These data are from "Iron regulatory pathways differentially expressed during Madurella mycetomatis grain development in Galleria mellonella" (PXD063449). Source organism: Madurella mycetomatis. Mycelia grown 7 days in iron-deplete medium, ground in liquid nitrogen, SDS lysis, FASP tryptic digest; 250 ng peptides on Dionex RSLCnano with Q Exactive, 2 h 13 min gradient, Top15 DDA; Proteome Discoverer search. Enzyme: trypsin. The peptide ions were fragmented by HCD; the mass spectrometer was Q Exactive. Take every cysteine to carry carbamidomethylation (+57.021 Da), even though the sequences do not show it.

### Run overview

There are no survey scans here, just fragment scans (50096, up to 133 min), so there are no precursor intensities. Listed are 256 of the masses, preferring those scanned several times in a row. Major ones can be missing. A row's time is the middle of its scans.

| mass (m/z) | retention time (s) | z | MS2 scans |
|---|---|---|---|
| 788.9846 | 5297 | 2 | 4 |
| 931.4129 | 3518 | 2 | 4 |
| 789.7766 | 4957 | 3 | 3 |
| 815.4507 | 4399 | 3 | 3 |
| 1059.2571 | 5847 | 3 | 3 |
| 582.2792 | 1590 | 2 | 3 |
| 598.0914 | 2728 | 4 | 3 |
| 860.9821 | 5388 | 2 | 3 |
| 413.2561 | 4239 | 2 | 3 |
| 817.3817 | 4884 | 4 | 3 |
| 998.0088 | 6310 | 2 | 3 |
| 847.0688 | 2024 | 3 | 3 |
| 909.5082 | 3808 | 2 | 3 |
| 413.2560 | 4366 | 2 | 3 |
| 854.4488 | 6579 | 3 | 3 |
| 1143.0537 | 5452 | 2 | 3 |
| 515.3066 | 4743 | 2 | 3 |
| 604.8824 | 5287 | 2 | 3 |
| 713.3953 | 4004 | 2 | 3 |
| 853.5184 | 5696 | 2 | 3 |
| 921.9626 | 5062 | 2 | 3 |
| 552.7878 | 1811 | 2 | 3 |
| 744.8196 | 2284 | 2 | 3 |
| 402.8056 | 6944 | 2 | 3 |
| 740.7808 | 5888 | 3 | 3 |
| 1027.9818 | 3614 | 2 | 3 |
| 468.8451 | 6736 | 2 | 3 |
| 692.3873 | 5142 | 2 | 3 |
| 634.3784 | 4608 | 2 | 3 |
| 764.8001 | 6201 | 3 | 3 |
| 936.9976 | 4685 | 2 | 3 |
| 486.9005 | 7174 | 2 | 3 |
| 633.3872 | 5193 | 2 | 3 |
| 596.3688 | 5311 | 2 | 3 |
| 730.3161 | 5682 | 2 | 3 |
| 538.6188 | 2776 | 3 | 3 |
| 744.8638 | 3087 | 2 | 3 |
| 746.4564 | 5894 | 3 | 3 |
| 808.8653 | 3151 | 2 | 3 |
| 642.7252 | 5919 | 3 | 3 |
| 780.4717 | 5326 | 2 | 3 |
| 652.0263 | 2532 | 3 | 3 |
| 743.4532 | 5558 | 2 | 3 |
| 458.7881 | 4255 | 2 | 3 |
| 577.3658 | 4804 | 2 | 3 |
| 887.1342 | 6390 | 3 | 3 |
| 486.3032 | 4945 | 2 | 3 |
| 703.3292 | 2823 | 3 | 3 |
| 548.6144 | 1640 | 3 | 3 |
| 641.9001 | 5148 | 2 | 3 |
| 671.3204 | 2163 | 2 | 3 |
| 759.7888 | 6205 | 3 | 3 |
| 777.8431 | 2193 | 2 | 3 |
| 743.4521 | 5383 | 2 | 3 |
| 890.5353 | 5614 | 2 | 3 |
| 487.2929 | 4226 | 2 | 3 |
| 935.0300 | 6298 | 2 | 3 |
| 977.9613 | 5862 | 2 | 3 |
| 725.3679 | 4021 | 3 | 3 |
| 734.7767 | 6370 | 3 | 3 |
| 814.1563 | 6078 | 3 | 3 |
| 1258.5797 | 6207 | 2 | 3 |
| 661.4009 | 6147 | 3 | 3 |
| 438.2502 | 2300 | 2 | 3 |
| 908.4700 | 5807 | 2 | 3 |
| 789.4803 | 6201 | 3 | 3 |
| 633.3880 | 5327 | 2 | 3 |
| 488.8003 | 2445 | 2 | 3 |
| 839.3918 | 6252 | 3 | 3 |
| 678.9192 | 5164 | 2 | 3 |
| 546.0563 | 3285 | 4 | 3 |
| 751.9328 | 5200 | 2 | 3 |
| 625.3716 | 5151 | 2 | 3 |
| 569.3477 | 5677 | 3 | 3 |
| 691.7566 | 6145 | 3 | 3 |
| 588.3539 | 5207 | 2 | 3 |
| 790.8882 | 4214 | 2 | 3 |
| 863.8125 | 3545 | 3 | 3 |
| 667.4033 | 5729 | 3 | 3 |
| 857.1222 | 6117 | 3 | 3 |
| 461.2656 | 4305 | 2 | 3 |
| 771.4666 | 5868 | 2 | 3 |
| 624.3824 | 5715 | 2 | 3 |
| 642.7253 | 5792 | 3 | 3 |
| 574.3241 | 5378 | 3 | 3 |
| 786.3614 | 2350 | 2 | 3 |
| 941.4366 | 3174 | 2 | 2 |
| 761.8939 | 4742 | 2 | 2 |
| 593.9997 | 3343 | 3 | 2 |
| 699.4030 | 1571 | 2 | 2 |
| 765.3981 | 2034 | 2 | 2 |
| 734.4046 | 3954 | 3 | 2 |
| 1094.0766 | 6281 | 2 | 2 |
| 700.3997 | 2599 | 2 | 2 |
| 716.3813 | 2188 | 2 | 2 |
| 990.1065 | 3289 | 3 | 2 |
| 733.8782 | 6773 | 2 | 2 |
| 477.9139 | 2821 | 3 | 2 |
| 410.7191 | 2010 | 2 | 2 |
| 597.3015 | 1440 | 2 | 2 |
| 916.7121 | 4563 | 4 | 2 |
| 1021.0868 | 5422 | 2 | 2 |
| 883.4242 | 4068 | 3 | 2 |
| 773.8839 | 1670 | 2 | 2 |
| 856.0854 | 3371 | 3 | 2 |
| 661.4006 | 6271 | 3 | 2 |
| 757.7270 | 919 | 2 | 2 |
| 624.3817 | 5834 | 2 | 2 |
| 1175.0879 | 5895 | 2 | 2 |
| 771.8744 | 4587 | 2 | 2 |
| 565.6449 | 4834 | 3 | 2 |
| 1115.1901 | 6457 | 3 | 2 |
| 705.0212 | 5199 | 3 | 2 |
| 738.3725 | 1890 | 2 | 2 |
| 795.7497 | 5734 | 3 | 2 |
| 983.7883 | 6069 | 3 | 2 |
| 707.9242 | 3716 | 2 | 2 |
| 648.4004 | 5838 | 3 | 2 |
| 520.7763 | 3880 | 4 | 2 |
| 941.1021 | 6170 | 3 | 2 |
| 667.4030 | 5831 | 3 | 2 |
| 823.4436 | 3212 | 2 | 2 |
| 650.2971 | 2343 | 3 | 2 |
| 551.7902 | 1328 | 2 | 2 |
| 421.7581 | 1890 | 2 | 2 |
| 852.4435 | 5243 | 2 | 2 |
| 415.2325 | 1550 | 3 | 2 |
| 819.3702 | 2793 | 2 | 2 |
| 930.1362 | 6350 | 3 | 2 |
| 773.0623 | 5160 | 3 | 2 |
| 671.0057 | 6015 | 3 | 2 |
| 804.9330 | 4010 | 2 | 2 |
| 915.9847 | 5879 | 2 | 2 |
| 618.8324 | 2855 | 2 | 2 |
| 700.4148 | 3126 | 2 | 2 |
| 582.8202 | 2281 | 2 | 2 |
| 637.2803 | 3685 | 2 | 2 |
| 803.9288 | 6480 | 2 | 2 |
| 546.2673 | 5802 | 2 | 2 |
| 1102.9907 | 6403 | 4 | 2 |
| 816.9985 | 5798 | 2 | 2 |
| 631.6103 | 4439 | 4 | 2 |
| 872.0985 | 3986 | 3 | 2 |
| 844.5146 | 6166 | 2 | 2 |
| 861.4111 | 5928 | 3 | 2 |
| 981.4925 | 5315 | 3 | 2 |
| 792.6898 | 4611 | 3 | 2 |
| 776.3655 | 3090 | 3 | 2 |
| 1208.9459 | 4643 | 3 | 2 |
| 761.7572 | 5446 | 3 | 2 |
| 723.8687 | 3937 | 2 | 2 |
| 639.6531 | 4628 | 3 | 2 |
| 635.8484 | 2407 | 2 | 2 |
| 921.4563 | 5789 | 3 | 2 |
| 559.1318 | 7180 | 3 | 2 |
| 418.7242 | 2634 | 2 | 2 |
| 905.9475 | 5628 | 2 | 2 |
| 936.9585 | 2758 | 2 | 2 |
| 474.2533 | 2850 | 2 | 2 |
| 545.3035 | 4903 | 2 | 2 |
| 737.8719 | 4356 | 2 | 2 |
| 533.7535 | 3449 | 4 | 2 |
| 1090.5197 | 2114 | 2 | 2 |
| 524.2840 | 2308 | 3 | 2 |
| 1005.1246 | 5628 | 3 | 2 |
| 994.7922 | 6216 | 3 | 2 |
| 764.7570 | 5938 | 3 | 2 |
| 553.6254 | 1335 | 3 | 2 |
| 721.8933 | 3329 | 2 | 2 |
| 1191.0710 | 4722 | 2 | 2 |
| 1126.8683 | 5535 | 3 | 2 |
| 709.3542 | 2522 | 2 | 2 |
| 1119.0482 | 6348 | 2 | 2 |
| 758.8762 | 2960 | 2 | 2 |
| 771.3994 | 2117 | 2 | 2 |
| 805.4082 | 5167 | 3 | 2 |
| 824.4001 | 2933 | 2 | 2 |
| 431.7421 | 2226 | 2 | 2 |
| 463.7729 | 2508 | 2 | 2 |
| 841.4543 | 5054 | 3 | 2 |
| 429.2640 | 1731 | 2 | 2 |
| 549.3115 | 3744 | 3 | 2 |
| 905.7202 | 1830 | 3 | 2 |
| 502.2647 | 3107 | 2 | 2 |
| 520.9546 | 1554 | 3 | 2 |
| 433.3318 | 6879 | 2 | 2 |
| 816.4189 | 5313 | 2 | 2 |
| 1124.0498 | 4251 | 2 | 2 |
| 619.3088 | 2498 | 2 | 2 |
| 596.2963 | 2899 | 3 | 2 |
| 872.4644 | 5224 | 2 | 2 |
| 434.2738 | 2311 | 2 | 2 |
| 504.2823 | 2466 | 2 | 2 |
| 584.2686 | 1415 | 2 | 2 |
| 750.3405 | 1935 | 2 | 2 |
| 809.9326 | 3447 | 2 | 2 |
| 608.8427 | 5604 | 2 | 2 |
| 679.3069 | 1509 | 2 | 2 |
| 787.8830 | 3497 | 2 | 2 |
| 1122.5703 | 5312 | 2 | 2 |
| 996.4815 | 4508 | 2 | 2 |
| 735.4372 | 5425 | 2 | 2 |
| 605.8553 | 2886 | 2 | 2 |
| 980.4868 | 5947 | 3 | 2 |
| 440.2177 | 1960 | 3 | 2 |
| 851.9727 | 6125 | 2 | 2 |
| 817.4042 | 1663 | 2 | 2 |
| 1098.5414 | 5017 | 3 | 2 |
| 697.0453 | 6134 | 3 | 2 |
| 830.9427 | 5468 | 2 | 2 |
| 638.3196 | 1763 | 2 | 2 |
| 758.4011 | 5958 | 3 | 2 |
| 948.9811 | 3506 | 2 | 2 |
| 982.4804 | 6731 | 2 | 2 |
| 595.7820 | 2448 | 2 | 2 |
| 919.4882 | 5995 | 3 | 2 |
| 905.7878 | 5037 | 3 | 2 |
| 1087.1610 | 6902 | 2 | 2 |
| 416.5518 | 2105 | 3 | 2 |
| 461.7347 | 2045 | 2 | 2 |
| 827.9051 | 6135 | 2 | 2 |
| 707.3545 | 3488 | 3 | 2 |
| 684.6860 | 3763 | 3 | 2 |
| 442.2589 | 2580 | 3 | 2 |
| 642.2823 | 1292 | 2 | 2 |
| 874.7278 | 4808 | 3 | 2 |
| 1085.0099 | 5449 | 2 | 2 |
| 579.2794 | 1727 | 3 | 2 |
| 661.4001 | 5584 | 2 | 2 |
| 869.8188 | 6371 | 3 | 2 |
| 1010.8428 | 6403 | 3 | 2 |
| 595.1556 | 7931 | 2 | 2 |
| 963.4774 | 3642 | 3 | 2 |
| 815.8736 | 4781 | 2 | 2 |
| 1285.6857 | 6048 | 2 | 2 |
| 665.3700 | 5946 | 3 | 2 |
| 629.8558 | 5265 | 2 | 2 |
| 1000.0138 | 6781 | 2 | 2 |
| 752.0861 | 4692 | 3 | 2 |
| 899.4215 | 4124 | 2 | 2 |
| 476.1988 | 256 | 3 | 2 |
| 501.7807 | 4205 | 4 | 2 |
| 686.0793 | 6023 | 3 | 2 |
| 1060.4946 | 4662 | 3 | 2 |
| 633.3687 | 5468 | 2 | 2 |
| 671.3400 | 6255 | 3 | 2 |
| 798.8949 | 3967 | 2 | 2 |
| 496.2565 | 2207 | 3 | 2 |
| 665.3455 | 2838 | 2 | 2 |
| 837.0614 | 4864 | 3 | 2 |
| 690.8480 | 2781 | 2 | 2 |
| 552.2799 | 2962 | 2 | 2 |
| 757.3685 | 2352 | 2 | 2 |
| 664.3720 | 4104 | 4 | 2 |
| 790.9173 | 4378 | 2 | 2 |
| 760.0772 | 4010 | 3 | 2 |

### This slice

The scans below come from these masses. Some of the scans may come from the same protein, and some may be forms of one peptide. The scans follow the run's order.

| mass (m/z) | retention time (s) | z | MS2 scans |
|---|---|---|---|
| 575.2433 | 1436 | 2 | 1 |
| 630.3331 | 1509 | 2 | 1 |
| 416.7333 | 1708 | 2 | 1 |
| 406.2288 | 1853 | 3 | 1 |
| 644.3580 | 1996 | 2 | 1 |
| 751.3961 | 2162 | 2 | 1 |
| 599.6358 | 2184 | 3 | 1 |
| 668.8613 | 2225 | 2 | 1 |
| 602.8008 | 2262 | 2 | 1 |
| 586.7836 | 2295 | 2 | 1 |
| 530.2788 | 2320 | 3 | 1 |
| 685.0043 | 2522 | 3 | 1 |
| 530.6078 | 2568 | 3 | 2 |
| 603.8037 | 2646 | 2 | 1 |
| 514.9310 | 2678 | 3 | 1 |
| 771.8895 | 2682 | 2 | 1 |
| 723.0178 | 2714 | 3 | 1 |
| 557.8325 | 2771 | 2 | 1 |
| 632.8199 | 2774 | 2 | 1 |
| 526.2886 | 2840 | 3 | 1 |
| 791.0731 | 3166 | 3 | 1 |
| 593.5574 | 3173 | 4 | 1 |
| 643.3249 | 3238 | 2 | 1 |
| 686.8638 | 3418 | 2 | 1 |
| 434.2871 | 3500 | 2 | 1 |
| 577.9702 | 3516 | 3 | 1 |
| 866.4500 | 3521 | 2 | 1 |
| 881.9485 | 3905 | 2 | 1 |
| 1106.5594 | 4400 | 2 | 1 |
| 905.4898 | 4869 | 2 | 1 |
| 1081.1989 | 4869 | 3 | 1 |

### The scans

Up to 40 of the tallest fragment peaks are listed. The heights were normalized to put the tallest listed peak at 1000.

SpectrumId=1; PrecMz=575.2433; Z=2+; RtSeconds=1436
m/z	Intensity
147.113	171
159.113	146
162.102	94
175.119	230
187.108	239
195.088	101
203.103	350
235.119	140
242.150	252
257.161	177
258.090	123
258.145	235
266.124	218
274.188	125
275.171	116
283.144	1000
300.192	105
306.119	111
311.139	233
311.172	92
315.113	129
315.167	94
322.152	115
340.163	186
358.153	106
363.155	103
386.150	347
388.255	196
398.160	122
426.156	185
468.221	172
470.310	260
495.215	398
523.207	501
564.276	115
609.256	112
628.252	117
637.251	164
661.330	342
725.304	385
Sequences that fit:
  YFNPCGAHPS (99%)
Source protein: UDP-glucose 4-epimerase (MMYC01_205873, A0A175W562)
Fragment matches: [(203.10, "y2"), (340.16, "y3"), (468.22, "y5"), (628.25, "y6"), (725.30, "y7"), (363.16, "y7²⁺"), (311.14, "b2"), (322.15, "y3-H2O"), (283.14, "a2"), (266.12, "internal GAH"), (315.11, "internal PCG"), (386.15, "internal PCGA"), (426.16, "internal CGAH"), (523.21, "internal PCGAH")]

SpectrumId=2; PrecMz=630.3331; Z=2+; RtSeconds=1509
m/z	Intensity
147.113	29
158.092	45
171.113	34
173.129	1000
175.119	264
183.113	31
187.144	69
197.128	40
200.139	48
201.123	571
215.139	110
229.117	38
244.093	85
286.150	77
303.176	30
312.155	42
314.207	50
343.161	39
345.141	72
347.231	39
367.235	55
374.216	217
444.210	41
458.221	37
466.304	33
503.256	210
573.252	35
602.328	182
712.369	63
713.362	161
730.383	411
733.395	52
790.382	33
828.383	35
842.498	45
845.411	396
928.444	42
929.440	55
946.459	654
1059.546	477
Sequences that fit:
  TVITDQVEAQR (99%)
Source protein: UDP-glucose 4-epimerase (MMYC01_205873, A0A175W562)
Fragment matches: [(175.12, "y1"), (303.18, "y2"), (374.22, "y3"), (503.26, "y4"), (602.33, "y5"), (730.38, "y6"), (845.41, "y7"), (946.46, "y8"), (1059.55, "y9"), (201.12, "b2"), (314.21, "b3"), (158.09, "y1-NH3"), (286.15, "y2-NH3"), (712.37, "y6-H2O"), (713.36, "y6-NH3"), (828.38, "y7-NH3"), (928.44, "y8-H2O"), (929.44, "y8-NH3"), (183.11, "b2-H2O"), (173.13, "a2"), (187.14, "internal IT-CO"), (197.13, "internal IT-H2O"), (215.14, "internal IT"), (229.12, "internal VE"), (244.09, "internal DQ"), (343.16, "internal DQV"), (345.14, "internal TDQ"), (444.21, "internal TDQV"), (458.22, "internal ITDQ")]

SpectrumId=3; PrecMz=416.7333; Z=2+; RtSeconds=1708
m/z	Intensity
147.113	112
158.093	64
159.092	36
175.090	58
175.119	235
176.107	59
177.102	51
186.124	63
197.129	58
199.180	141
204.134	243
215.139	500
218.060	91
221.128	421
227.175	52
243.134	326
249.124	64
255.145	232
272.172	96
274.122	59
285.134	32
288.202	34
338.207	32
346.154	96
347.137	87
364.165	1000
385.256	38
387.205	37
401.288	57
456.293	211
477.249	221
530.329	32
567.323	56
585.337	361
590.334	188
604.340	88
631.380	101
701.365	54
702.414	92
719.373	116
Sequences that fit:
  IELICGK (99%)
Source protein: UDP-glucose 4-epimerase (MMYC01_205873, A0A175W562)
Fragment matches: [(147.11, "y1"), (204.13, "y2"), (364.17, "y3"), (477.25, "y4"), (590.33, "y5"), (719.37, "y6"), (243.13, "b2"), (186.12, "y2-H2O"), (346.15, "y3-H2O"), (347.14, "y3-NH3"), (701.37, "y6-H2O"), (338.21, "b3-H2O"), (215.14, "a2"), (199.18, "internal LI-CO"), (218.06, "internal CG"), (227.18, "internal LI"), (274.12, "internal IC"), (387.21, "internal LIC")]

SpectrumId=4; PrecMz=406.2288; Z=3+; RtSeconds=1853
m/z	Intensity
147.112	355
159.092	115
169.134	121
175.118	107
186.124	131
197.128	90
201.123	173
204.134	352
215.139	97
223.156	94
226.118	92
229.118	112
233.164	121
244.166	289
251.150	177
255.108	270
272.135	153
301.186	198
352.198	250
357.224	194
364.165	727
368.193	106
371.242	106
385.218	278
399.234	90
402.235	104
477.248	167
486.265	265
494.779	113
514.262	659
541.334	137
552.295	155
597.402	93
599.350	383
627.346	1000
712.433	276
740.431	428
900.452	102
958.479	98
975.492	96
Against scan 3, this peptide measures about 384.21 Da heavier. The peaks in common include scan 3's y1, y2, y3 and y4. Moved by the same mass: scan 3's b2 to 627.35 (b5 here).
Sequences that fit:
  IDRIELICGK (99%)
Source protein: UDP-glucose 4-epimerase (MMYC01_205873, A0A175W562)
Fragment matches: [(147.11, "y1"), (204.13, "y2"), (364.17, "y3"), (477.25, "y4"), (494.78, "y8²⁺"), (552.30, "y9²⁺"), (229.12, "b2"), (385.22, "b3"), (627.35, "b5"), (740.43, "b6"), (186.12, "y2-H2O"), (486.27, "y8-NH3²⁺"), (368.19, "b3-NH3"), (201.12, "a2"), (357.22, "a3"), (599.35, "a5"), (712.43, "a6"), (272.14, "internal DR"), (399.23, "internal RIE"), (514.26, "internal DRIE")]

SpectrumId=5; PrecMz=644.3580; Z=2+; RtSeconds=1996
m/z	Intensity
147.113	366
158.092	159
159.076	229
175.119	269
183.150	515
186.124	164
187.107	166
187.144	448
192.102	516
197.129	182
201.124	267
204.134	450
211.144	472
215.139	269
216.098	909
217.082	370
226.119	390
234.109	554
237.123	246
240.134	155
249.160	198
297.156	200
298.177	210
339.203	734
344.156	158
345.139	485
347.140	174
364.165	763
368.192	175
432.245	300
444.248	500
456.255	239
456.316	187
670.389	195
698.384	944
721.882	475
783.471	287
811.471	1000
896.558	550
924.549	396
Against scan 4, the neutral mass is about 71.04 Da heavier. Shared peaks include that scan's y1, y2 and y3. Shifted by that mass: that scan's b3 to 456.26 (b4 here), b5 to 698.38 (b6 here), b6 to 811.47 (b7 here).
Sequences that fit:
  AIDRIELICGK (99%)
Source protein: UDP-glucose 4-epimerase (MMYC01_205873, A0A175W562)
Fragment matches: [(147.11, "y1"), (204.13, "y2"), (364.17, "y3"), (456.26, "b4"), (698.38, "b6"), (811.47, "b7"), (924.55, "b8"), (186.12, "y2-H2O"), (187.11, "y2-NH3"), (347.14, "y3-NH3"), (670.39, "a6"), (783.47, "a7"), (896.56, "a8")]

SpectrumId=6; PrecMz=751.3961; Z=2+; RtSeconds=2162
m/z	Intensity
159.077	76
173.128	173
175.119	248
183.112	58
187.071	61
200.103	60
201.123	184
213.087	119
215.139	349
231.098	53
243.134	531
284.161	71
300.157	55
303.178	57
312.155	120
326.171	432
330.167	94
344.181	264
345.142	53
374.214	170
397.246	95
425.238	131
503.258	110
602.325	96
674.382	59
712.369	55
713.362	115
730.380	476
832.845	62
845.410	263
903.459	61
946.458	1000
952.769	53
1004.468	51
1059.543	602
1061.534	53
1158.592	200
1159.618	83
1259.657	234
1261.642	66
Relative to scan 2, the neutral mass is about 242.13 Da heavier. Shared peaks include that scan's y2, y3, y4, y5, y6, y7, y8 and y9.
Sequences that fit:
  IETVITDQVEAQR (99%)
Source protein: UDP-glucose 4-epimerase (MMYC01_205873, A0A175W562)
Fragment matches: [(175.12, "y1"), (303.18, "y2"), (374.21, "y3"), (503.26, "y4"), (602.33, "y5"), (730.38, "y6"), (845.41, "y7"), (946.46, "y8"), (1059.54, "y9"), (1259.66, "y11"), (243.13, "b2"), (344.18, "b3"), (712.37, "y6-H2O"), (713.36, "y6-NH3"), (326.17, "b3-H2O"), (425.24, "b4-H2O"), (215.14, "a2"), (173.13, "internal TV-CO"), (183.11, "internal TV-H2O"), (200.10, "internal AQ"), (201.12, "internal TV"), (213.09, "internal ET-H2O"), (231.10, "internal ET"), (300.16, "internal VEA"), (312.16, "internal ETV-H2O"), (330.17, "internal ETV"), (345.14, "internal TDQ")]

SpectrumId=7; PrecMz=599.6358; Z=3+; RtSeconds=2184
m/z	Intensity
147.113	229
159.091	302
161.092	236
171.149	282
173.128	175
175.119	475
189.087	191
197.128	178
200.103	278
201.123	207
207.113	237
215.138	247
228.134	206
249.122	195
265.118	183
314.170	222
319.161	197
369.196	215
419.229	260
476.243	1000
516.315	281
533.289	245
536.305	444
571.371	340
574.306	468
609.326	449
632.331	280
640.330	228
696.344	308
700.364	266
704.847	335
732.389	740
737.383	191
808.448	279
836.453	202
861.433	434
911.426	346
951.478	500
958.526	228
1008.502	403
Sequences that fit:
  RPAFHQVDITNEAALD (85%)
Source protein: UDP-glucose 4-epimerase (MMYC01_205873, A0A175W562)
Fragment matches: [(609.33, "b5"), (737.38, "b6"), (369.20, "b6²⁺"), (836.45, "b7"), (951.48, "b8"), (476.24, "b8²⁺"), (640.33, "b11²⁺"), (704.85, "b12²⁺"), (574.31, "b10-H2O²⁺"), (696.34, "b12-NH3²⁺")]

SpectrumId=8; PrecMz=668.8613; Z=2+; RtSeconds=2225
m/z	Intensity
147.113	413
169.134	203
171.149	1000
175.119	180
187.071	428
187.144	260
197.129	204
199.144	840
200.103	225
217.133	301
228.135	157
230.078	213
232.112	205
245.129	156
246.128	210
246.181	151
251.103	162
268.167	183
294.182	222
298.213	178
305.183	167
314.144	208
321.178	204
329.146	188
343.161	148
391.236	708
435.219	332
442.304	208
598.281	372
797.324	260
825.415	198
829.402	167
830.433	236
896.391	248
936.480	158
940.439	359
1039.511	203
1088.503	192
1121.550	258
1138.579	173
Sequences that fit:
  VVVVDNLYNSSK (99%)
Source protein: UDP-glucose 4-epimerase (MMYC01_205873, A0A175W562)
Fragment matches: [(147.11, "y1"), (321.18, "y3"), (435.22, "y4"), (598.28, "y5"), (825.42, "y7"), (940.44, "y8"), (1039.51, "y9"), (1138.58, "y10"), (199.14, "b2"), (298.21, "b3"), (1121.55, "y10-NH3"), (171.15, "a2"), (228.14, "internal NL"), (230.08, "internal DN"), (329.15, "internal VDN"), (343.16, "internal DNL")]

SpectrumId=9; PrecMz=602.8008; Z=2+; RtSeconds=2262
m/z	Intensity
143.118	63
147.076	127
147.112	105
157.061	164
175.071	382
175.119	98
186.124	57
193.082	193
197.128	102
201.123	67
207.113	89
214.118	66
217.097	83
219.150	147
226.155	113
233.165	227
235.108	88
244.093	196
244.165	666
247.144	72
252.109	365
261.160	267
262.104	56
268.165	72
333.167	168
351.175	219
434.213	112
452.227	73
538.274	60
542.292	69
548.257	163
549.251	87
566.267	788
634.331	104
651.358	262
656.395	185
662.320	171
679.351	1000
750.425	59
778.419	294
Sequences that fit:
  HNVTNIVFSSS (99%)
Source protein: UDP-glucose 4-epimerase (MMYC01_205873, A0A175W562)
Fragment matches: [(193.08, "y2"), (252.11, "b2"), (351.18, "b3"), (452.23, "b4"), (566.27, "b5"), (679.35, "b6"), (778.42, "b7"), (175.07, "y2-H2O"), (262.10, "y3-H2O"), (333.17, "b3-H2O"), (434.21, "b4-H2O"), (548.26, "b5-H2O"), (662.32, "b6-NH3"), (538.27, "a5"), (651.36, "a6"), (750.43, "a7"), (186.12, "internal NV-CO"), (201.12, "internal VT"), (207.11, "internal FS-CO"), (214.12, "internal NV"), (217.10, "internal FS-H2O"), (219.15, "internal VF-CO"), (235.11, "internal FS"), (247.14, "internal VF")]

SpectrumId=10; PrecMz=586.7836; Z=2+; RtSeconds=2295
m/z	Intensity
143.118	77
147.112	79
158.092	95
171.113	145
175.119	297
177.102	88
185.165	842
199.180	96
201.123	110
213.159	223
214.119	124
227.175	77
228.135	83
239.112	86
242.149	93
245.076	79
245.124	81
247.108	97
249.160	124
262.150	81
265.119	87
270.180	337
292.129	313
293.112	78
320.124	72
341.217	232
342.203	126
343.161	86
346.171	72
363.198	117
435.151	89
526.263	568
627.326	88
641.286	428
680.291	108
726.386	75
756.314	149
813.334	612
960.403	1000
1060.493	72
Sequences that fit:
  LVFGDDYTSR (99%)
Source protein: UDP-glucose 4-epimerase (MMYC01_205873, A0A175W562)
Fragment matches: [(175.12, "y1"), (262.15, "y2"), (363.20, "y3"), (526.26, "y4"), (641.29, "y5"), (756.31, "y6"), (813.33, "y7"), (960.40, "y8"), (213.16, "b2"), (158.09, "y1-NH3"), (245.12, "y2-NH3"), (346.17, "y3-NH3"), (185.17, "a2"), (247.11, "internal YT-H2O"), (265.12, "internal YT"), (320.12, "internal FGD"), (435.15, "internal FGDD")]

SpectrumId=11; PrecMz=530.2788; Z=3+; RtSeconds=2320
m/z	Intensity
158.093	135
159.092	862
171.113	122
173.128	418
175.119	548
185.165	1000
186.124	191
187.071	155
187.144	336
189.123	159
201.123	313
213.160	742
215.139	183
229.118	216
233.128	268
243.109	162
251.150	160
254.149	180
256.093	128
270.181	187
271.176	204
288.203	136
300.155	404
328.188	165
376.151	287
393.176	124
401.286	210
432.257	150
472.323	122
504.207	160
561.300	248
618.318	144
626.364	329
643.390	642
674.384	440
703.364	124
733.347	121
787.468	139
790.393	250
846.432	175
Sequences that fit:
  AGKPYDQWNGALLR (90%)
Source protein: UDP-glucose 4-epimerase (MMYC01_205873, A0A175W562)
Fragment matches: [(175.12, "y1"), (288.20, "y2"), (401.29, "y3"), (472.32, "y4"), (643.39, "y6"), (618.32, "y10²⁺"), (158.09, "y1-NH3"), (271.18, "y2-NH3"), (626.36, "y6-NH3"), (243.11, "internal NGA"), (376.15, "internal PYD"), (504.21, "internal PYDQ"), (159.09, "imm W")]

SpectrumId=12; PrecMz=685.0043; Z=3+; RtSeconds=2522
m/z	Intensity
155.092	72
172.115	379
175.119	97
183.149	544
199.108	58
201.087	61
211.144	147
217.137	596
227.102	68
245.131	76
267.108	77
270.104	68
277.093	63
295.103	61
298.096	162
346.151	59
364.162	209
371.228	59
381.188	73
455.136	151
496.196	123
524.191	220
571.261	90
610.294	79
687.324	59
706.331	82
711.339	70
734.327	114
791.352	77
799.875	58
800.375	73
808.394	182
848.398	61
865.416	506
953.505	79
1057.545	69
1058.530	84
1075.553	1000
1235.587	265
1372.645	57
Sequences that fit:
  MIPIPEHCPIGPTNTYGR (99%)
Source protein: UDP-glucose 4-epimerase (MMYC01_205873, A0A175W562)
Fragment matches: [(175.12, "y1"), (610.29, "y5"), (711.34, "y6"), (808.39, "y7"), (865.42, "y8"), (1075.55, "y10"), (1235.59, "y11"), (1372.65, "y12"), (799.88, "y14²⁺"), (245.13, "b2"), (848.40, "y8-NH3"), (1057.55, "y10-H2O"), (1058.53, "y10-NH3"), (791.35, "y14-NH3²⁺"), (217.14, "a2"), (183.15, "internal IP-CO"), (199.11, "internal PT"), (211.14, "internal IP"), (227.10, "internal PE"), (267.11, "internal EH"), (270.10, "internal HC-CO"), (298.10, "internal HC"), (346.15, "internal PEH-H2O"), (364.16, "internal PEH"), (524.19, "internal PEHC"), (734.33, "internal PIPEHC"), (800.38, "y14²⁺+i")]

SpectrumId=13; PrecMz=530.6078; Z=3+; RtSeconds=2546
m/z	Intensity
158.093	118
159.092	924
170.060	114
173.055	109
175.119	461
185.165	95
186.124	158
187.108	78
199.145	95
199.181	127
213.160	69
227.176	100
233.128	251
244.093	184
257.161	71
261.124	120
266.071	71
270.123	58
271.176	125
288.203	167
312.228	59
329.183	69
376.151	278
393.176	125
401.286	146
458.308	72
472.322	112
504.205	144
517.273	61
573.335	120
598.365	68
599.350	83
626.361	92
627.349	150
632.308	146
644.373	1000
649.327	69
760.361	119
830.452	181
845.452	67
Relative to scan 11, the neutral mass is about 0.99 Da heavier. Recurring here: that scan's y1, y2, y3 and y4. Shifted by that mass: scan 11's y6 to 644.37.
Sequences that fit:
  AGKPYDQWN(+0.98)GALLR (90%)
Source protein: UDP-glucose 4-epimerase (MMYC01_205873, A0A175W562)
Fragment matches: [(175.12, "y1"), (288.20, "y2"), (401.29, "y3"), (472.32, "y4"), (644.37, "y6"), (830.45, "y7"), (257.16, "b3"), (517.27, "b5"), (632.31, "b6"), (760.36, "b7"), (158.09, "y1-NH3"), (271.18, "y2-NH3"), (627.35, "y6-NH3"), (173.06, "internal N(+0.98)G"), (186.12, "internal GK"), (199.18, "internal LL-CO"), (227.18, "internal LL"), (233.13, "internal PY-CO"), (244.09, "internal DQ"), (261.12, "internal PY"), (376.15, "internal PYD"), (504.21, "internal PYDQ"), (159.09, "imm W")]

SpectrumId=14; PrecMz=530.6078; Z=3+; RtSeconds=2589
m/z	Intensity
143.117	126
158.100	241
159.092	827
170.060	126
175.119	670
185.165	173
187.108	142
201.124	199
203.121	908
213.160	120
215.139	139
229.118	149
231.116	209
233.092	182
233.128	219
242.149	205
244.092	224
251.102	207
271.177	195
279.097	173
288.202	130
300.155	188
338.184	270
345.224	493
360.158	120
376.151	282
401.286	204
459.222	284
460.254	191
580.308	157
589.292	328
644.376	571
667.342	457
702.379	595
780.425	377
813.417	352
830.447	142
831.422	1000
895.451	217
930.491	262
Same precursor as scan 13. Recurring here: that scan's y1, y2, y3, y6 and y7.
Sequences that fit:
  AGKPYDQWN(+0.98)GALLR (80%)
Source protein: UDP-glucose 4-epimerase (MMYC01_205873, A0A175W562), if the peptide is right
Fragment matches: [(175.12, "y1"), (288.20, "y2"), (401.29, "y3"), (644.38, "y6"), (830.45, "y7"), (667.34, "y11²⁺"), (271.18, "y2-NH3"), (813.42, "y7-NH3"), (242.15, "internal GAL"), (244.09, "internal N(+0.98)GA"), (376.15, "internal PYD"), (159.09, "imm W")]

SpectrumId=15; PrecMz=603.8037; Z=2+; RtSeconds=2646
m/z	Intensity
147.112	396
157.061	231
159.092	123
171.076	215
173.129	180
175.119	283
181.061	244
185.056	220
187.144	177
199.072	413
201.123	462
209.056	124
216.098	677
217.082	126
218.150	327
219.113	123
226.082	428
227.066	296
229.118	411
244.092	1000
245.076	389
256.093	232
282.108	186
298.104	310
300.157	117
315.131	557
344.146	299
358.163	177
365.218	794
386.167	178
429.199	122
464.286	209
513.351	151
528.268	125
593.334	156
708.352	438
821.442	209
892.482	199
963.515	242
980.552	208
Sequences that fit:
  NEAALDEVFAK (99%)
Source protein: UDP-glucose 4-epimerase (MMYC01_205873, A0A175W562)
Fragment matches: [(147.11, "y1"), (218.15, "y2"), (365.22, "y3"), (464.29, "y4"), (593.33, "y5"), (708.35, "y6"), (821.44, "y7"), (892.48, "y8"), (963.52, "y9"), (244.09, "b2"), (315.13, "b3"), (386.17, "b4"), (201.12, "y2-NH3"), (226.08, "b2-H2O"), (227.07, "b2-NH3"), (298.10, "b3-NH3"), (216.10, "a2"), (217.08, "internal DE-CO"), (219.11, "internal FA"), (229.12, "internal LD"), (245.08, "internal DE"), (300.16, "internal ALD"), (344.15, "internal DEV"), (358.16, "internal LDE"), (429.20, "internal ALDE")]

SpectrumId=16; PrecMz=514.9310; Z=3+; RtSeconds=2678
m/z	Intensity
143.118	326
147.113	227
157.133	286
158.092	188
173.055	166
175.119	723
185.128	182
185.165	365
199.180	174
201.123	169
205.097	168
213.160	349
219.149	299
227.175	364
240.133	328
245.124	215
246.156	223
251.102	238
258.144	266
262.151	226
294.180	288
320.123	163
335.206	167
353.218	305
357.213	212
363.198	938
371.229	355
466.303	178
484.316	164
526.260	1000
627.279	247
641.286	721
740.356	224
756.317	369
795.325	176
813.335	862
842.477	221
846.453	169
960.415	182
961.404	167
Against scan 10, this peptide measures about 370.22 Da heavier. The peaks in common include scan 10's y1, y2, y3, y4, y5, y6, y7 and y8.
Sequences that fit:
  EKLLVFGDDYTSR (99%)
Source protein: UDP-glucose 4-epimerase (MMYC01_205873, A0A175W562)
Fragment matches: [(175.12, "y1"), (262.15, "y2"), (363.20, "y3"), (526.26, "y4"), (641.29, "y5"), (756.32, "y6"), (813.34, "y7"), (960.42, "y8"), (258.14, "b2"), (371.23, "b3"), (484.32, "b4"), (158.09, "y1-NH3"), (245.12, "y2-NH3"), (795.33, "y7-H2O"), (240.13, "b2-H2O"), (353.22, "b3-H2O"), (466.30, "b4-H2O"), (357.21, "b6-NH3²⁺"), (173.06, "internal GD"), (185.17, "internal LV-CO"), (199.18, "internal LL-CO"), (205.10, "internal FG"), (213.16, "internal LV"), (227.18, "internal LL"), (320.12, "internal FGD")]

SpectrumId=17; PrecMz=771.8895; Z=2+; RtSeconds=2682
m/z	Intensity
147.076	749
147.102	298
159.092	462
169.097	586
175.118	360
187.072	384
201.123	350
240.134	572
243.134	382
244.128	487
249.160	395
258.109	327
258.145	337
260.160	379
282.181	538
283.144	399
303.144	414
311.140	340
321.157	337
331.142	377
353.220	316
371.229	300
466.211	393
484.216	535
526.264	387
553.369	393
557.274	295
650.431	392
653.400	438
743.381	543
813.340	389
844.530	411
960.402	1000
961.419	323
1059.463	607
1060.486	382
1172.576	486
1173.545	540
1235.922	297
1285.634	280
The same neutral mass as scan 16, at another charge and at about the same time. Recurring here: that scan's b2, b3, y1, y4, y7 and y8.
Sequences that fit:
  EKLLVFGDDYTSR (90%)
Source protein: UDP-glucose 4-epimerase (MMYC01_205873, A0A175W562)
Fragment matches: [(175.12, "y1"), (526.26, "y4"), (813.34, "y7"), (960.40, "y8"), (1059.46, "y9"), (1172.58, "y10"), (1285.63, "y11"), (258.15, "b2"), (371.23, "b3"), (240.13, "b2-H2O"), (353.22, "b3-H2O")]

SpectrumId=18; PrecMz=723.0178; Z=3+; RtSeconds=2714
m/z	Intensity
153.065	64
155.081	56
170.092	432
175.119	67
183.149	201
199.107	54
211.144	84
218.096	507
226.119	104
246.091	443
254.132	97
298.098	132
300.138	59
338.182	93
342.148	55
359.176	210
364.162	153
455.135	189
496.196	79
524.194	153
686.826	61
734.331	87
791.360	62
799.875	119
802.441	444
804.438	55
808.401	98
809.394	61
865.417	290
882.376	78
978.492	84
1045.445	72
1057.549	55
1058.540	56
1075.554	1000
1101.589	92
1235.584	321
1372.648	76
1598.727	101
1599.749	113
Relative to scan 12, this peptide measures about 114.04 Da heavier. Shared peaks include that scan's y1, y7, y8, y10, y11, y12 and y14²⁺. Moved by the same mass: that scan's b2 to 359.18 (b3 here).
Sequences that fit:
  NMIPIPEHCPIGPTNTYGR (99%)
Source protein: UDP-glucose 4-epimerase (MMYC01_205873, A0A175W562)
Fragment matches: [(175.12, "y1"), (808.40, "y7"), (865.42, "y8"), (978.49, "y9"), (1075.55, "y10"), (1235.58, "y11"), (1372.65, "y12"), (686.83, "y12²⁺"), (1598.73, "y14"), (799.88, "y14²⁺"), (246.09, "b2"), (359.18, "b3"), (791.36, "y7-NH3"), (1057.55, "y10-H2O"), (1058.54, "y10-NH3"), (342.15, "b3-NH3"), (218.10, "a2"), (155.08, "internal GP"), (183.15, "internal IP-CO"), (199.11, "internal PT"), (211.14, "internal IP"), (298.10, "internal HC"), (364.16, "internal PEH"), (524.19, "internal PEHC"), (734.33, "internal PIPEHC")]

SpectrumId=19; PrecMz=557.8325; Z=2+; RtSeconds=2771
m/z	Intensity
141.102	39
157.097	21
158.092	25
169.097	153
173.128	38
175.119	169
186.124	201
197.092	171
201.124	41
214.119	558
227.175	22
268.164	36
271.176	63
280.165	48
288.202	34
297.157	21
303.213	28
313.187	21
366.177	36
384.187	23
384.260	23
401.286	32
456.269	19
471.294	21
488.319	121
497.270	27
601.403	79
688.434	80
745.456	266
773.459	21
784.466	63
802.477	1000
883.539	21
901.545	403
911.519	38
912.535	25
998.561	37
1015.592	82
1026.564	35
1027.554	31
Sequences that fit:
  VNVGGSISLLR (99%)
Source protein: UDP-glucose 4-epimerase (MMYC01_205873, A0A175W562)
Fragment matches: [(175.12, "y1"), (288.20, "y2"), (401.29, "y3"), (488.32, "y4"), (601.40, "y5"), (688.43, "y6"), (745.46, "y7"), (802.48, "y8"), (901.55, "y9"), (1015.59, "y10"), (214.12, "b2"), (313.19, "b3"), (158.09, "y1-NH3"), (271.18, "y2-NH3"), (384.26, "y3-NH3"), (471.29, "y4-NH3"), (784.47, "y8-H2O"), (883.54, "y9-H2O"), (998.56, "y10-NH3"), (197.09, "b2-NH3"), (186.12, "a2"), (157.10, "internal VG"), (173.13, "internal SI-CO"), (201.12, "internal SI"), (227.18, "internal LL")]

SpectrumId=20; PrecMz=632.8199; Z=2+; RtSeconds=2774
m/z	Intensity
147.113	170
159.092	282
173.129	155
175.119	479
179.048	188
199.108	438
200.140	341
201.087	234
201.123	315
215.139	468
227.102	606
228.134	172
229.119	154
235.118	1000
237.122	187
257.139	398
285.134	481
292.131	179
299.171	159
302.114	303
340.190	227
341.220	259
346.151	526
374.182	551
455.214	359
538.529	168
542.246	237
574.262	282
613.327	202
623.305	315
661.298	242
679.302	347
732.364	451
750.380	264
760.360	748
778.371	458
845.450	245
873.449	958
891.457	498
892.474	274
Sequences that fit:
  HPEIDSVIHFA (99%)
Source protein: UDP-glucose 4-epimerase (MMYC01_205873, A0A175W562)
Fragment matches: [(237.12, "y2"), (374.18, "y3"), (235.12, "b2"), (679.30, "b6"), (778.37, "b7"), (891.46, "b8"), (346.15, "b3-H2O"), (574.26, "b5-H2O"), (661.30, "b6-H2O"), (760.36, "b7-H2O"), (873.45, "b8-H2O"), (750.38, "a7"), (199.11, "internal PE-CO"), (201.12, "internal ID-CO"), (227.10, "internal PE"), (229.12, "internal ID"), (257.14, "internal HF-CO"), (285.13, "internal HF"), (455.21, "internal PEID"), (542.25, "internal PEIDS")]

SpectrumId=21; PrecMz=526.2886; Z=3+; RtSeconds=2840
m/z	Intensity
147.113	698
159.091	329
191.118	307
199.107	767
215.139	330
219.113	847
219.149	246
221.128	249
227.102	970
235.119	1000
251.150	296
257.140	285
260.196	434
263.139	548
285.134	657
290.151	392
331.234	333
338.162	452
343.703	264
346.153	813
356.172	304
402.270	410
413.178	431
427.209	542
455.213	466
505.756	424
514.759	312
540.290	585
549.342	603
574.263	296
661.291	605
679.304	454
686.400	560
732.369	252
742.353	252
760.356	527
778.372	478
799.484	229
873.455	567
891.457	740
Compared with scan 20, this peptide measures about 312.22 Da heavier. The peaks in common include scan 20's b2, b6, b7 and b8. Moved by the same mass: that scan's y2 to 549.34 (y5 here), y3 to 686.40 (y6 here).
Sequences that fit:
  HPEIDSVIHFAALK (99%)
Source protein: UDP-glucose 4-epimerase (MMYC01_205873, A0A175W562)
Fragment matches: [(147.11, "y1"), (260.20, "y2"), (331.23, "y3"), (402.27, "y4"), (549.34, "y5"), (686.40, "y6"), (343.70, "y6²⁺"), (799.48, "y7"), (235.12, "b2"), (679.30, "b6"), (778.37, "b7"), (891.46, "b8"), (514.76, "b9²⁺"), (346.15, "b3-H2O"), (574.26, "b5-H2O"), (661.29, "b6-H2O"), (760.36, "b7-H2O"), (873.46, "b8-H2O"), (505.76, "b9-H2O²⁺"), (191.12, "internal FA-CO"), (199.11, "internal PE-CO"), (219.11, "internal FA"), (227.10, "internal PE"), (251.15, "internal IH"), (257.14, "internal HF-CO"), (285.13, "internal HF"), (290.15, "internal FAA"), (356.17, "internal HFA"), (427.21, "internal HFAA"), (455.21, "internal PEID")]

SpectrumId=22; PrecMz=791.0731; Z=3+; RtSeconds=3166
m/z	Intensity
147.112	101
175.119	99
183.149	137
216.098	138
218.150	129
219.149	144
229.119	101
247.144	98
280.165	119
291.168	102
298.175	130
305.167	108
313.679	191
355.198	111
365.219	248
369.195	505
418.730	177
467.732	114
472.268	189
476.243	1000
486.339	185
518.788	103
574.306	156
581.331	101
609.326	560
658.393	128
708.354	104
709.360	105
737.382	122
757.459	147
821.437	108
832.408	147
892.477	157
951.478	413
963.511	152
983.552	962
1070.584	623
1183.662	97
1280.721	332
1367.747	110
Against scan 7, the neutral mass is about 574.31 Da heavier. The peaks in common include scan 7's b5, b6, b6²⁺, b8 and b8²⁺.
Sequences that fit:
  RPAFHQVDITNEAALDEVFAK (99%)
Source protein: UDP-glucose 4-epimerase (MMYC01_205873, A0A175W562)
Fragment matches: [(147.11, "y1"), (218.15, "y2"), (365.22, "y3"), (708.35, "y6"), (821.44, "y7"), (892.48, "y8"), (963.51, "y9"), (472.27, "b4"), (609.33, "b5"), (305.17, "b5²⁺"), (737.38, "b6"), (369.20, "b6²⁺"), (418.73, "b7²⁺"), (951.48, "b8"), (476.24, "b8²⁺"), (467.73, "b8-NH3²⁺"), (574.31, "b10-H2O²⁺"), (581.33, "a5"), (219.15, "internal VF-CO"), (229.12, "internal DI"), (247.14, "internal VF")]
Probable co-eluting peptide: QSSPISPEVGDLVVR (2+, m/z 791.93): y1 175.12, b2 216.10, y4 486.34, y7 757.46, y9 983.55, y10 1070.58, y11 1183.66, y12 1280.72, y13 1367.75

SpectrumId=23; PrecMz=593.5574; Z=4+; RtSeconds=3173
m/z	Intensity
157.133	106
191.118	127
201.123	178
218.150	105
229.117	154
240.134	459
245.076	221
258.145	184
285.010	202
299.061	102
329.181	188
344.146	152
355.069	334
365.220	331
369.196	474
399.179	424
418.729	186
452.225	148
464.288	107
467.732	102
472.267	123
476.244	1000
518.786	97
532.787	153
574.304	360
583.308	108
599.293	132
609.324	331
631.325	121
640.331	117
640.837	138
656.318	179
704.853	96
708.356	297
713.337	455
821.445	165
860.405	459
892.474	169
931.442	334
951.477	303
Same neutral mass as scan 22, in a different charge state and at about the same time. Shared peaks include scan 22's b7²⁺, b8, b8²⁺, y2, y3, y6, y7 and y8.
Sequences that fit:
  RPAFHQVDITNEAALDEVFAK (99%)
Source protein: UDP-glucose 4-epimerase (MMYC01_205873, A0A175W562)
Fragment matches: [(218.15, "y2"), (365.22, "y3"), (464.29, "y4"), (708.36, "y6"), (821.45, "y7"), (892.47, "y8"), (472.27, "b4"), (609.32, "b5"), (369.20, "b6²⁺"), (418.73, "b7²⁺"), (951.48, "b8"), (476.24, "b8²⁺"), (532.79, "b9²⁺"), (583.31, "b10²⁺"), (640.33, "b11²⁺"), (704.85, "b12²⁺"), (201.12, "y2-NH3"), (467.73, "b8-NH3²⁺"), (574.30, "b10-H2O²⁺"), (631.33, "b11-H2O²⁺"), (229.12, "internal DI"), (245.08, "internal DE"), (329.18, "internal ITN"), (344.15, "internal DEV"), (640.84, "b11²⁺+i")]

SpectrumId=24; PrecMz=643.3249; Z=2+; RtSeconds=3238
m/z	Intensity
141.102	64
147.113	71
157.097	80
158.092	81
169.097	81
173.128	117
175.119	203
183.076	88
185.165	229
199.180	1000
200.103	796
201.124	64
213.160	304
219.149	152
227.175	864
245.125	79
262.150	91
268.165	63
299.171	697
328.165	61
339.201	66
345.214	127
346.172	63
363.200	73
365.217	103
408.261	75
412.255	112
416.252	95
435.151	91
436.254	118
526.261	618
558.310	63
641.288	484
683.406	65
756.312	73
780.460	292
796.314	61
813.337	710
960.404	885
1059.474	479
Against scan 10, the neutral mass is about 113.08 Da heavier. Recurring here: scan 10's y1, y2, y3, y4, y5, y6, y7 and y8.
Sequences that fit:
  LLVFGDDYTSR (99%)
Source protein: UDP-glucose 4-epimerase (MMYC01_205873, A0A175W562)
Fragment matches: [(175.12, "y1"), (262.15, "y2"), (363.20, "y3"), (526.26, "y4"), (641.29, "y5"), (756.31, "y6"), (813.34, "y7"), (960.40, "y8"), (1059.47, "y9"), (227.18, "b2"), (158.09, "y1-NH3"), (245.13, "y2-NH3"), (346.17, "y3-NH3"), (796.31, "y7-NH3"), (199.18, "a2"), (185.17, "internal LV-CO"), (213.16, "internal LV"), (435.15, "internal FGDD")]
Probable co-eluting peptide: GVLSFPPAVAPTK (2+, m/z 642.37): y1 147.11, b2 157.10, y3 345.21, y4 416.25, y7 683.41, y8 780.46

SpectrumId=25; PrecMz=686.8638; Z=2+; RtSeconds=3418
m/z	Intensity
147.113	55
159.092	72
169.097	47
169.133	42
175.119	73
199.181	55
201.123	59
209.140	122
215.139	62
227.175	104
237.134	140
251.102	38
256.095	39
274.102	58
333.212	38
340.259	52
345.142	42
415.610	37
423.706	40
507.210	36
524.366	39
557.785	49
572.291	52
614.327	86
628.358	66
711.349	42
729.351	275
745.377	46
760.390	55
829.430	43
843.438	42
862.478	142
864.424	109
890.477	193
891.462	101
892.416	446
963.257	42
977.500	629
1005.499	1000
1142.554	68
Sequences that fit:
  DGTAIRDYIHVL (99%)
Source protein: UDP-glucose 4-epimerase (MMYC01_205873, A0A175W562)
Fragment matches: [(274.10, "b3"), (345.14, "b4"), (614.33, "b6"), (729.35, "b7"), (892.42, "b8"), (1005.50, "b9"), (1142.55, "b10"), (256.10, "b3-H2O"), (711.35, "b7-H2O"), (864.42, "a8"), (977.50, "a9"), (209.14, "internal HV-CO"), (237.13, "internal HV")]

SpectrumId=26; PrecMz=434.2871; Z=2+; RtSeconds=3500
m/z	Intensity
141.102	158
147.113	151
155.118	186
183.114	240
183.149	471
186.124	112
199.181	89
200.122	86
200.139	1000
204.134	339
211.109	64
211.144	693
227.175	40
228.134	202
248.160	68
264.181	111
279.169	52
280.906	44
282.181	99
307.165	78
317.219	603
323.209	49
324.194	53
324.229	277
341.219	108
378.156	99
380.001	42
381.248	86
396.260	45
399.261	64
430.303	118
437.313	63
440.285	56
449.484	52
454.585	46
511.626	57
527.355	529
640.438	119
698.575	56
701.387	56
Sequences that fit:
  NLLPLLGK (99%)
Source protein: UDP-glucose 4-epimerase (MMYC01_205873, A0A175W562)
Fragment matches: [(147.11, "y1"), (204.13, "y2"), (317.22, "y3"), (430.30, "y4"), (527.36, "y5"), (264.18, "y5²⁺"), (640.44, "y6"), (228.13, "b2"), (341.22, "b3"), (186.12, "y2-H2O"), (211.11, "b2-NH3"), (323.21, "b3-H2O"), (324.19, "b3-NH3"), (200.14, "a2"), (183.15, "internal LP-CO"), (199.18, "internal LL-CO"), (211.14, "internal LP"), (227.18, "internal LL"), (324.23, "internal LLP"), (381.25, "internal PLLG"), (437.31, "internal LLPL")]

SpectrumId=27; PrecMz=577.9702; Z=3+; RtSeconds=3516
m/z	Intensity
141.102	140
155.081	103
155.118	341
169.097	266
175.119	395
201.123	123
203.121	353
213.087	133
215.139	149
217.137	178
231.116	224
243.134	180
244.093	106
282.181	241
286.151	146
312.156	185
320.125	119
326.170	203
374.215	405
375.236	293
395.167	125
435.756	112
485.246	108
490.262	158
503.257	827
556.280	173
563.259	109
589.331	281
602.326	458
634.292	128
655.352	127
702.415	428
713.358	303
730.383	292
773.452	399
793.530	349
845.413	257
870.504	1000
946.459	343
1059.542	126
Against scan 6, the neutral mass is about 230.11 Da heavier. Shared peaks include that scan's y1, y3, y4, y5, y6, y7, y8 and y9.
Sequences that fit:
  VMIETVITDQVEAQR (99%)
Source protein: UDP-glucose 4-epimerase (MMYC01_205873, A0A175W562)
Fragment matches: [(175.12, "y1"), (374.22, "y3"), (503.26, "y4"), (602.33, "y5"), (730.38, "y6"), (845.41, "y7"), (946.46, "y8"), (1059.54, "y9"), (231.12, "b2"), (286.15, "y2-NH3"), (485.25, "y4-H2O"), (713.36, "y6-NH3"), (556.28, "b5-H2O"), (655.35, "b6-H2O"), (203.12, "a2"), (201.12, "internal TV"), (215.14, "internal IT"), (243.13, "internal IE"), (244.09, "internal DQ")]
Probable co-eluting peptide: ATLPALVDSLR (2+, m/z 578.34): y3 375.24, y4 490.26, y5 589.33, y6 702.42, y7 773.45, y8 870.50

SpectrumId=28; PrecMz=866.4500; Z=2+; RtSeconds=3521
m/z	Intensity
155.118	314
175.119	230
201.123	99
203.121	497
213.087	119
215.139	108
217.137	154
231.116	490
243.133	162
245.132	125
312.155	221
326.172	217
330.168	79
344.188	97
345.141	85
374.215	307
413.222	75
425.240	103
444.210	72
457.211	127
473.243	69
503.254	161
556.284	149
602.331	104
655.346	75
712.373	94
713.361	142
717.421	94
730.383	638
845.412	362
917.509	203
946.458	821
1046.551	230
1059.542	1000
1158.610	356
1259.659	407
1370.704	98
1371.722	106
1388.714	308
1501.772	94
Same neutral mass as scan 27, in a different charge state and at about the same time. Shared peaks include that scan's y1, y3, y4, y5, y6, y7, y8 and y9.
Sequences that fit:
  VMIETVITDQVEAQR (99%)
Source protein: UDP-glucose 4-epimerase (MMYC01_205873, A0A175W562)
Fragment matches: [(175.12, "y1"), (374.22, "y3"), (503.25, "y4"), (602.33, "y5"), (730.38, "y6"), (845.41, "y7"), (946.46, "y8"), (1059.54, "y9"), (1158.61, "y10"), (1259.66, "y11"), (231.12, "b2"), (473.24, "b4"), (712.37, "y6-H2O"), (713.36, "y6-NH3"), (556.28, "b5-H2O"), (655.35, "b6-H2O"), (203.12, "a2"), (201.12, "internal TV"), (215.14, "internal IT"), (217.14, "internal MI-CO"), (243.13, "internal IE"), (245.13, "internal MI"), (312.16, "internal ETV-H2O"), (330.17, "internal ETV"), (345.14, "internal TDQ"), (444.21, "internal TDQV")]

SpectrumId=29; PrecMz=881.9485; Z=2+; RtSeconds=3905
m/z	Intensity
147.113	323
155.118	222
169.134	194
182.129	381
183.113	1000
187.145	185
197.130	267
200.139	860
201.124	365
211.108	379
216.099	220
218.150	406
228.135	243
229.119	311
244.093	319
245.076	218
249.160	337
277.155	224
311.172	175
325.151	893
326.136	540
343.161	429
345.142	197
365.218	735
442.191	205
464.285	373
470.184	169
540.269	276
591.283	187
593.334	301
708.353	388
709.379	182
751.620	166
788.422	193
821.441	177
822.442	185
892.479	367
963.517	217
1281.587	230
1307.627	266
Against scan 15, the neutral mass is about 556.29 Da heavier. Recurring here: scan 15's y2, y3, y4, y5, y6, y7, y8 and y9.
Sequences that fit:
  QVDITNEAALDEVFAK (99%)
Source protein: UDP-glucose 4-epimerase (MMYC01_205873, A0A175W562)
Fragment matches: [(147.11, "y1"), (218.15, "y2"), (365.22, "y3"), (464.29, "y4"), (593.33, "y5"), (708.35, "y6"), (821.44, "y7"), (892.48, "y8"), (963.52, "y9"), (228.14, "b2"), (343.16, "b3"), (201.12, "y2-NH3"), (211.11, "b2-NH3"), (325.15, "b3-H2O"), (326.14, "b3-NH3"), (540.27, "b5-NH3"), (1281.59, "b12-H2O"), (200.14, "a2"), (216.10, "internal TN"), (229.12, "internal DI"), (244.09, "internal NE"), (245.08, "internal DE"), (345.14, "internal TNE"), (822.44, "y7+i")]

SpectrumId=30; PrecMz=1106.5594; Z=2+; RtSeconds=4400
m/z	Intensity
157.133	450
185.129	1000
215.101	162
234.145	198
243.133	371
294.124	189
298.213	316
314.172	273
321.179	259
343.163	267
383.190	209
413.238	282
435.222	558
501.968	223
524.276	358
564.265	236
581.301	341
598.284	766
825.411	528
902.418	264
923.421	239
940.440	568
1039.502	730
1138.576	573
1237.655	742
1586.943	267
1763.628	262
Against scan 8, the neutral mass is about 875.40 Da heavier. Shared peaks include that scan's y3, y4, y5, y7, y8, y9 and y10.
Sequences that fit:
  ALLENGYDVVVVDNLYNSSK (99%)
Source protein: UDP-glucose 4-epimerase (MMYC01_205873, A0A175W562)
Fragment matches: [(234.15, "y2"), (321.18, "y3"), (435.22, "y4"), (598.28, "y5"), (825.41, "y7"), (940.44, "y8"), (1039.50, "y9"), (1138.58, "y10"), (1237.66, "y11"), (185.13, "b2"), (298.21, "b3"), (923.42, "y8-NH3"), (524.28, "b5-NH3"), (157.13, "a2"), (215.10, "internal DV"), (243.13, "internal LE"), (314.17, "internal DVV"), (343.16, "internal DNL"), (413.24, "internal DVVV")]

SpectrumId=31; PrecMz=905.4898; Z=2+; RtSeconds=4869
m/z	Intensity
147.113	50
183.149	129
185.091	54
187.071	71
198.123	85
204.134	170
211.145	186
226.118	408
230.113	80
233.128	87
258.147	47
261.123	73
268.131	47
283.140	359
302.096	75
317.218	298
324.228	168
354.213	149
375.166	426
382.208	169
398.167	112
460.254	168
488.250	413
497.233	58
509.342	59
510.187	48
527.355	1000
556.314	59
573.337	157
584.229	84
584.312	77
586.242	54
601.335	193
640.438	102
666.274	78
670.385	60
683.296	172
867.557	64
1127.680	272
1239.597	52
Against scan 26, the neutral mass is about 942.41 Da heavier. Recurring here: that scan's y1, y2, y3, y5 and y6.
Sequences that fit:
  GEDPQGVPYNLLPLLGK (99%)
Source protein: UDP-glucose 4-epimerase (MMYC01_205873, A0A175W562)
Fragment matches: [(147.11, "y1"), (204.13, "y2"), (317.22, "y3"), (527.36, "y5"), (640.44, "y6"), (867.56, "y8"), (1127.68, "y10"), (187.07, "b2"), (302.10, "b3"), (584.23, "b6"), (683.30, "b7"), (510.19, "b5-NH3"), (666.27, "b7-NH3"), (283.14, "internal PQG"), (324.23, "internal LLP"), (375.17, "internal PYN"), (382.21, "internal PQGV"), (398.17, "internal DPQG"), (488.25, "internal PYNL"), (601.34, "internal PYNLL")]

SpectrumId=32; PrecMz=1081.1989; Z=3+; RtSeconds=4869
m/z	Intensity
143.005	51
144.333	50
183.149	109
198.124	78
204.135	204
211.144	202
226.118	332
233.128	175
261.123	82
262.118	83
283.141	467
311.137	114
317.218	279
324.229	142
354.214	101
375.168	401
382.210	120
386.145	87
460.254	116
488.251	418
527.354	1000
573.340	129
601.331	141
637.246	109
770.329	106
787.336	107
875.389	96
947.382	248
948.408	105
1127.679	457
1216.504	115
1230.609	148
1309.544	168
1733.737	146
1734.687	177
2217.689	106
Relative to scan 31, this peptide measures about 1431.61 Da heavier. Shared peaks include that scan's y2, y3, y5 and y10.
Sequences that fit:
  YFNPCGAHPSGIMGEDPQGVPYNLLPLLGK (60%)
Source protein: UDP-glucose 4-epimerase (MMYC01_205873, A0A175W562), if the peptide is right
Fragment matches: [(204.14, "y2"), (317.22, "y3"), (527.35, "y5"), (1127.68, "y10"), (311.14, "b2"), (947.38, "b8"), (283.14, "a2"), (183.15, "internal LP-CO"), (198.12, "internal PQ-CO"), (211.14, "internal LP"), (226.12, "internal PQ"), (233.13, "internal PY-CO"), (261.12, "internal PY"), (262.12, "internal FN"), (324.23, "internal LLP"), (375.17, "internal PYN"), (382.21, "internal PQGV"), (488.25, "internal PYNL"), (601.33, "internal PYNLL")]

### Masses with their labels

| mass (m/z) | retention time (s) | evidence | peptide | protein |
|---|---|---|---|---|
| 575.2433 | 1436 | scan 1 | YFNPCGAHPS | UDP-glucose 4-epimerase (A0A175W562) |
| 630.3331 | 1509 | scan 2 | TVITDQVEAQR | UDP-glucose 4-epimerase (A0A175W562) |
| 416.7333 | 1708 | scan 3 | IELICGK | UDP-glucose 4-epimerase (A0A175W562) |
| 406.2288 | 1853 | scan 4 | IDRIELICGK | UDP-glucose 4-epimerase (A0A175W562) |
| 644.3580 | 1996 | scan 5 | AIDRIELICGK | UDP-glucose 4-epimerase (A0A175W562) |
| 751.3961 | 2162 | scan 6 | IETVITDQVEAQR | UDP-glucose 4-epimerase (A0A175W562) |
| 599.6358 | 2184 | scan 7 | RPAFHQVDITNEAALD | UDP-glucose 4-epimerase (A0A175W562) |
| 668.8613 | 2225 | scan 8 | VVVVDNLYNSSK | UDP-glucose 4-epimerase (A0A175W562) |
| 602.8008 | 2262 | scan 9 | HNVTNIVFSSS | UDP-glucose 4-epimerase (A0A175W562) |
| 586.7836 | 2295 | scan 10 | LVFGDDYTSR | UDP-glucose 4-epimerase (A0A175W562) |
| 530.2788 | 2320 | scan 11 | AGKPYDQWNGALLR | UDP-glucose 4-epimerase (A0A175W562) |
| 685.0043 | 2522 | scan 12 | MIPIPEHCPIGPTNTYGR | UDP-glucose 4-epimerase (A0A175W562) |
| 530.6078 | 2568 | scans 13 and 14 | AGKPYDQWN(+0.98)GALLR | UDP-glucose 4-epimerase (A0A175W562) |
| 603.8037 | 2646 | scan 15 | NEAALDEVFAK | UDP-glucose 4-epimerase (A0A175W562) |
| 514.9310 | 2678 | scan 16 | EKLLVFGDDYTSR | UDP-glucose 4-epimerase (A0A175W562) |
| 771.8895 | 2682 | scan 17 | EKLLVFGDDYTSR | UDP-glucose 4-epimerase (A0A175W562) |
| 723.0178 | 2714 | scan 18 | NMIPIPEHCPIGPTNTYGR | UDP-glucose 4-epimerase (A0A175W562) |
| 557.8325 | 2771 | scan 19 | VNVGGSISLLR | UDP-glucose 4-epimerase (A0A175W562) |
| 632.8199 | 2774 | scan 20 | HPEIDSVIHFA | UDP-glucose 4-epimerase (A0A175W562) |
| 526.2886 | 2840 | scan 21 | HPEIDSVIHFAALK | UDP-glucose 4-epimerase (A0A175W562) |
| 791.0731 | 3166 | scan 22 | RPAFHQVDITNEAALDEVFAK | UDP-glucose 4-epimerase (A0A175W562) |
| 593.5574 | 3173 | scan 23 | RPAFHQVDITNEAALDEVFAK | UDP-glucose 4-epimerase (A0A175W562) |
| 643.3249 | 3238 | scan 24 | LLVFGDDYTSR | UDP-glucose 4-epimerase (A0A175W562) |
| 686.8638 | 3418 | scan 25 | DGTAIRDYIHVL | UDP-glucose 4-epimerase (A0A175W562) |
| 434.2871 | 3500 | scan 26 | NLLPLLGK | UDP-glucose 4-epimerase (A0A175W562) |
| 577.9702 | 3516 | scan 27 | VMIETVITDQVEAQR | UDP-glucose 4-epimerase (A0A175W562) |
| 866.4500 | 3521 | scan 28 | VMIETVITDQVEAQR | UDP-glucose 4-epimerase (A0A175W562) |
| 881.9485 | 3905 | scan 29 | QVDITNEAALDEVFAK | UDP-glucose 4-epimerase (A0A175W562) |
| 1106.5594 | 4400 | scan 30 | ALLENGYDVVVVDNLYNSSK | UDP-glucose 4-epimerase (A0A175W562) |
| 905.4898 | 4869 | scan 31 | GEDPQGVPYNLLPLLGK | UDP-glucose 4-epimerase (A0A175W562) |
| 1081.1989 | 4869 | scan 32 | YFNPCGAHPSGIMGEDPQGVPYNLLPLLGK (uncertain) | UDP-glucose 4-epimerase (A0A175W562), if the peptide is right |

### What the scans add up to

- Scans 1, 2, 3, 4, 5, 6, 7, 8, 9, 10, 11, 12, 13, 15, 16, 17, 18, 19, 20, 21, 22, 23, 24, 25, 26, 27, 28, 29, 30 and 31: 26 peptides of UDP-glucose 4-epimerase (MMYC01_205873, A0A175W562). These scans cover residues 22-41, 43-88, 103-113, 118-128, 140-158, 161-175, 181-204, 208-224 and 231-255 of its 372 residues. Scans 14 and 32 may belong here too.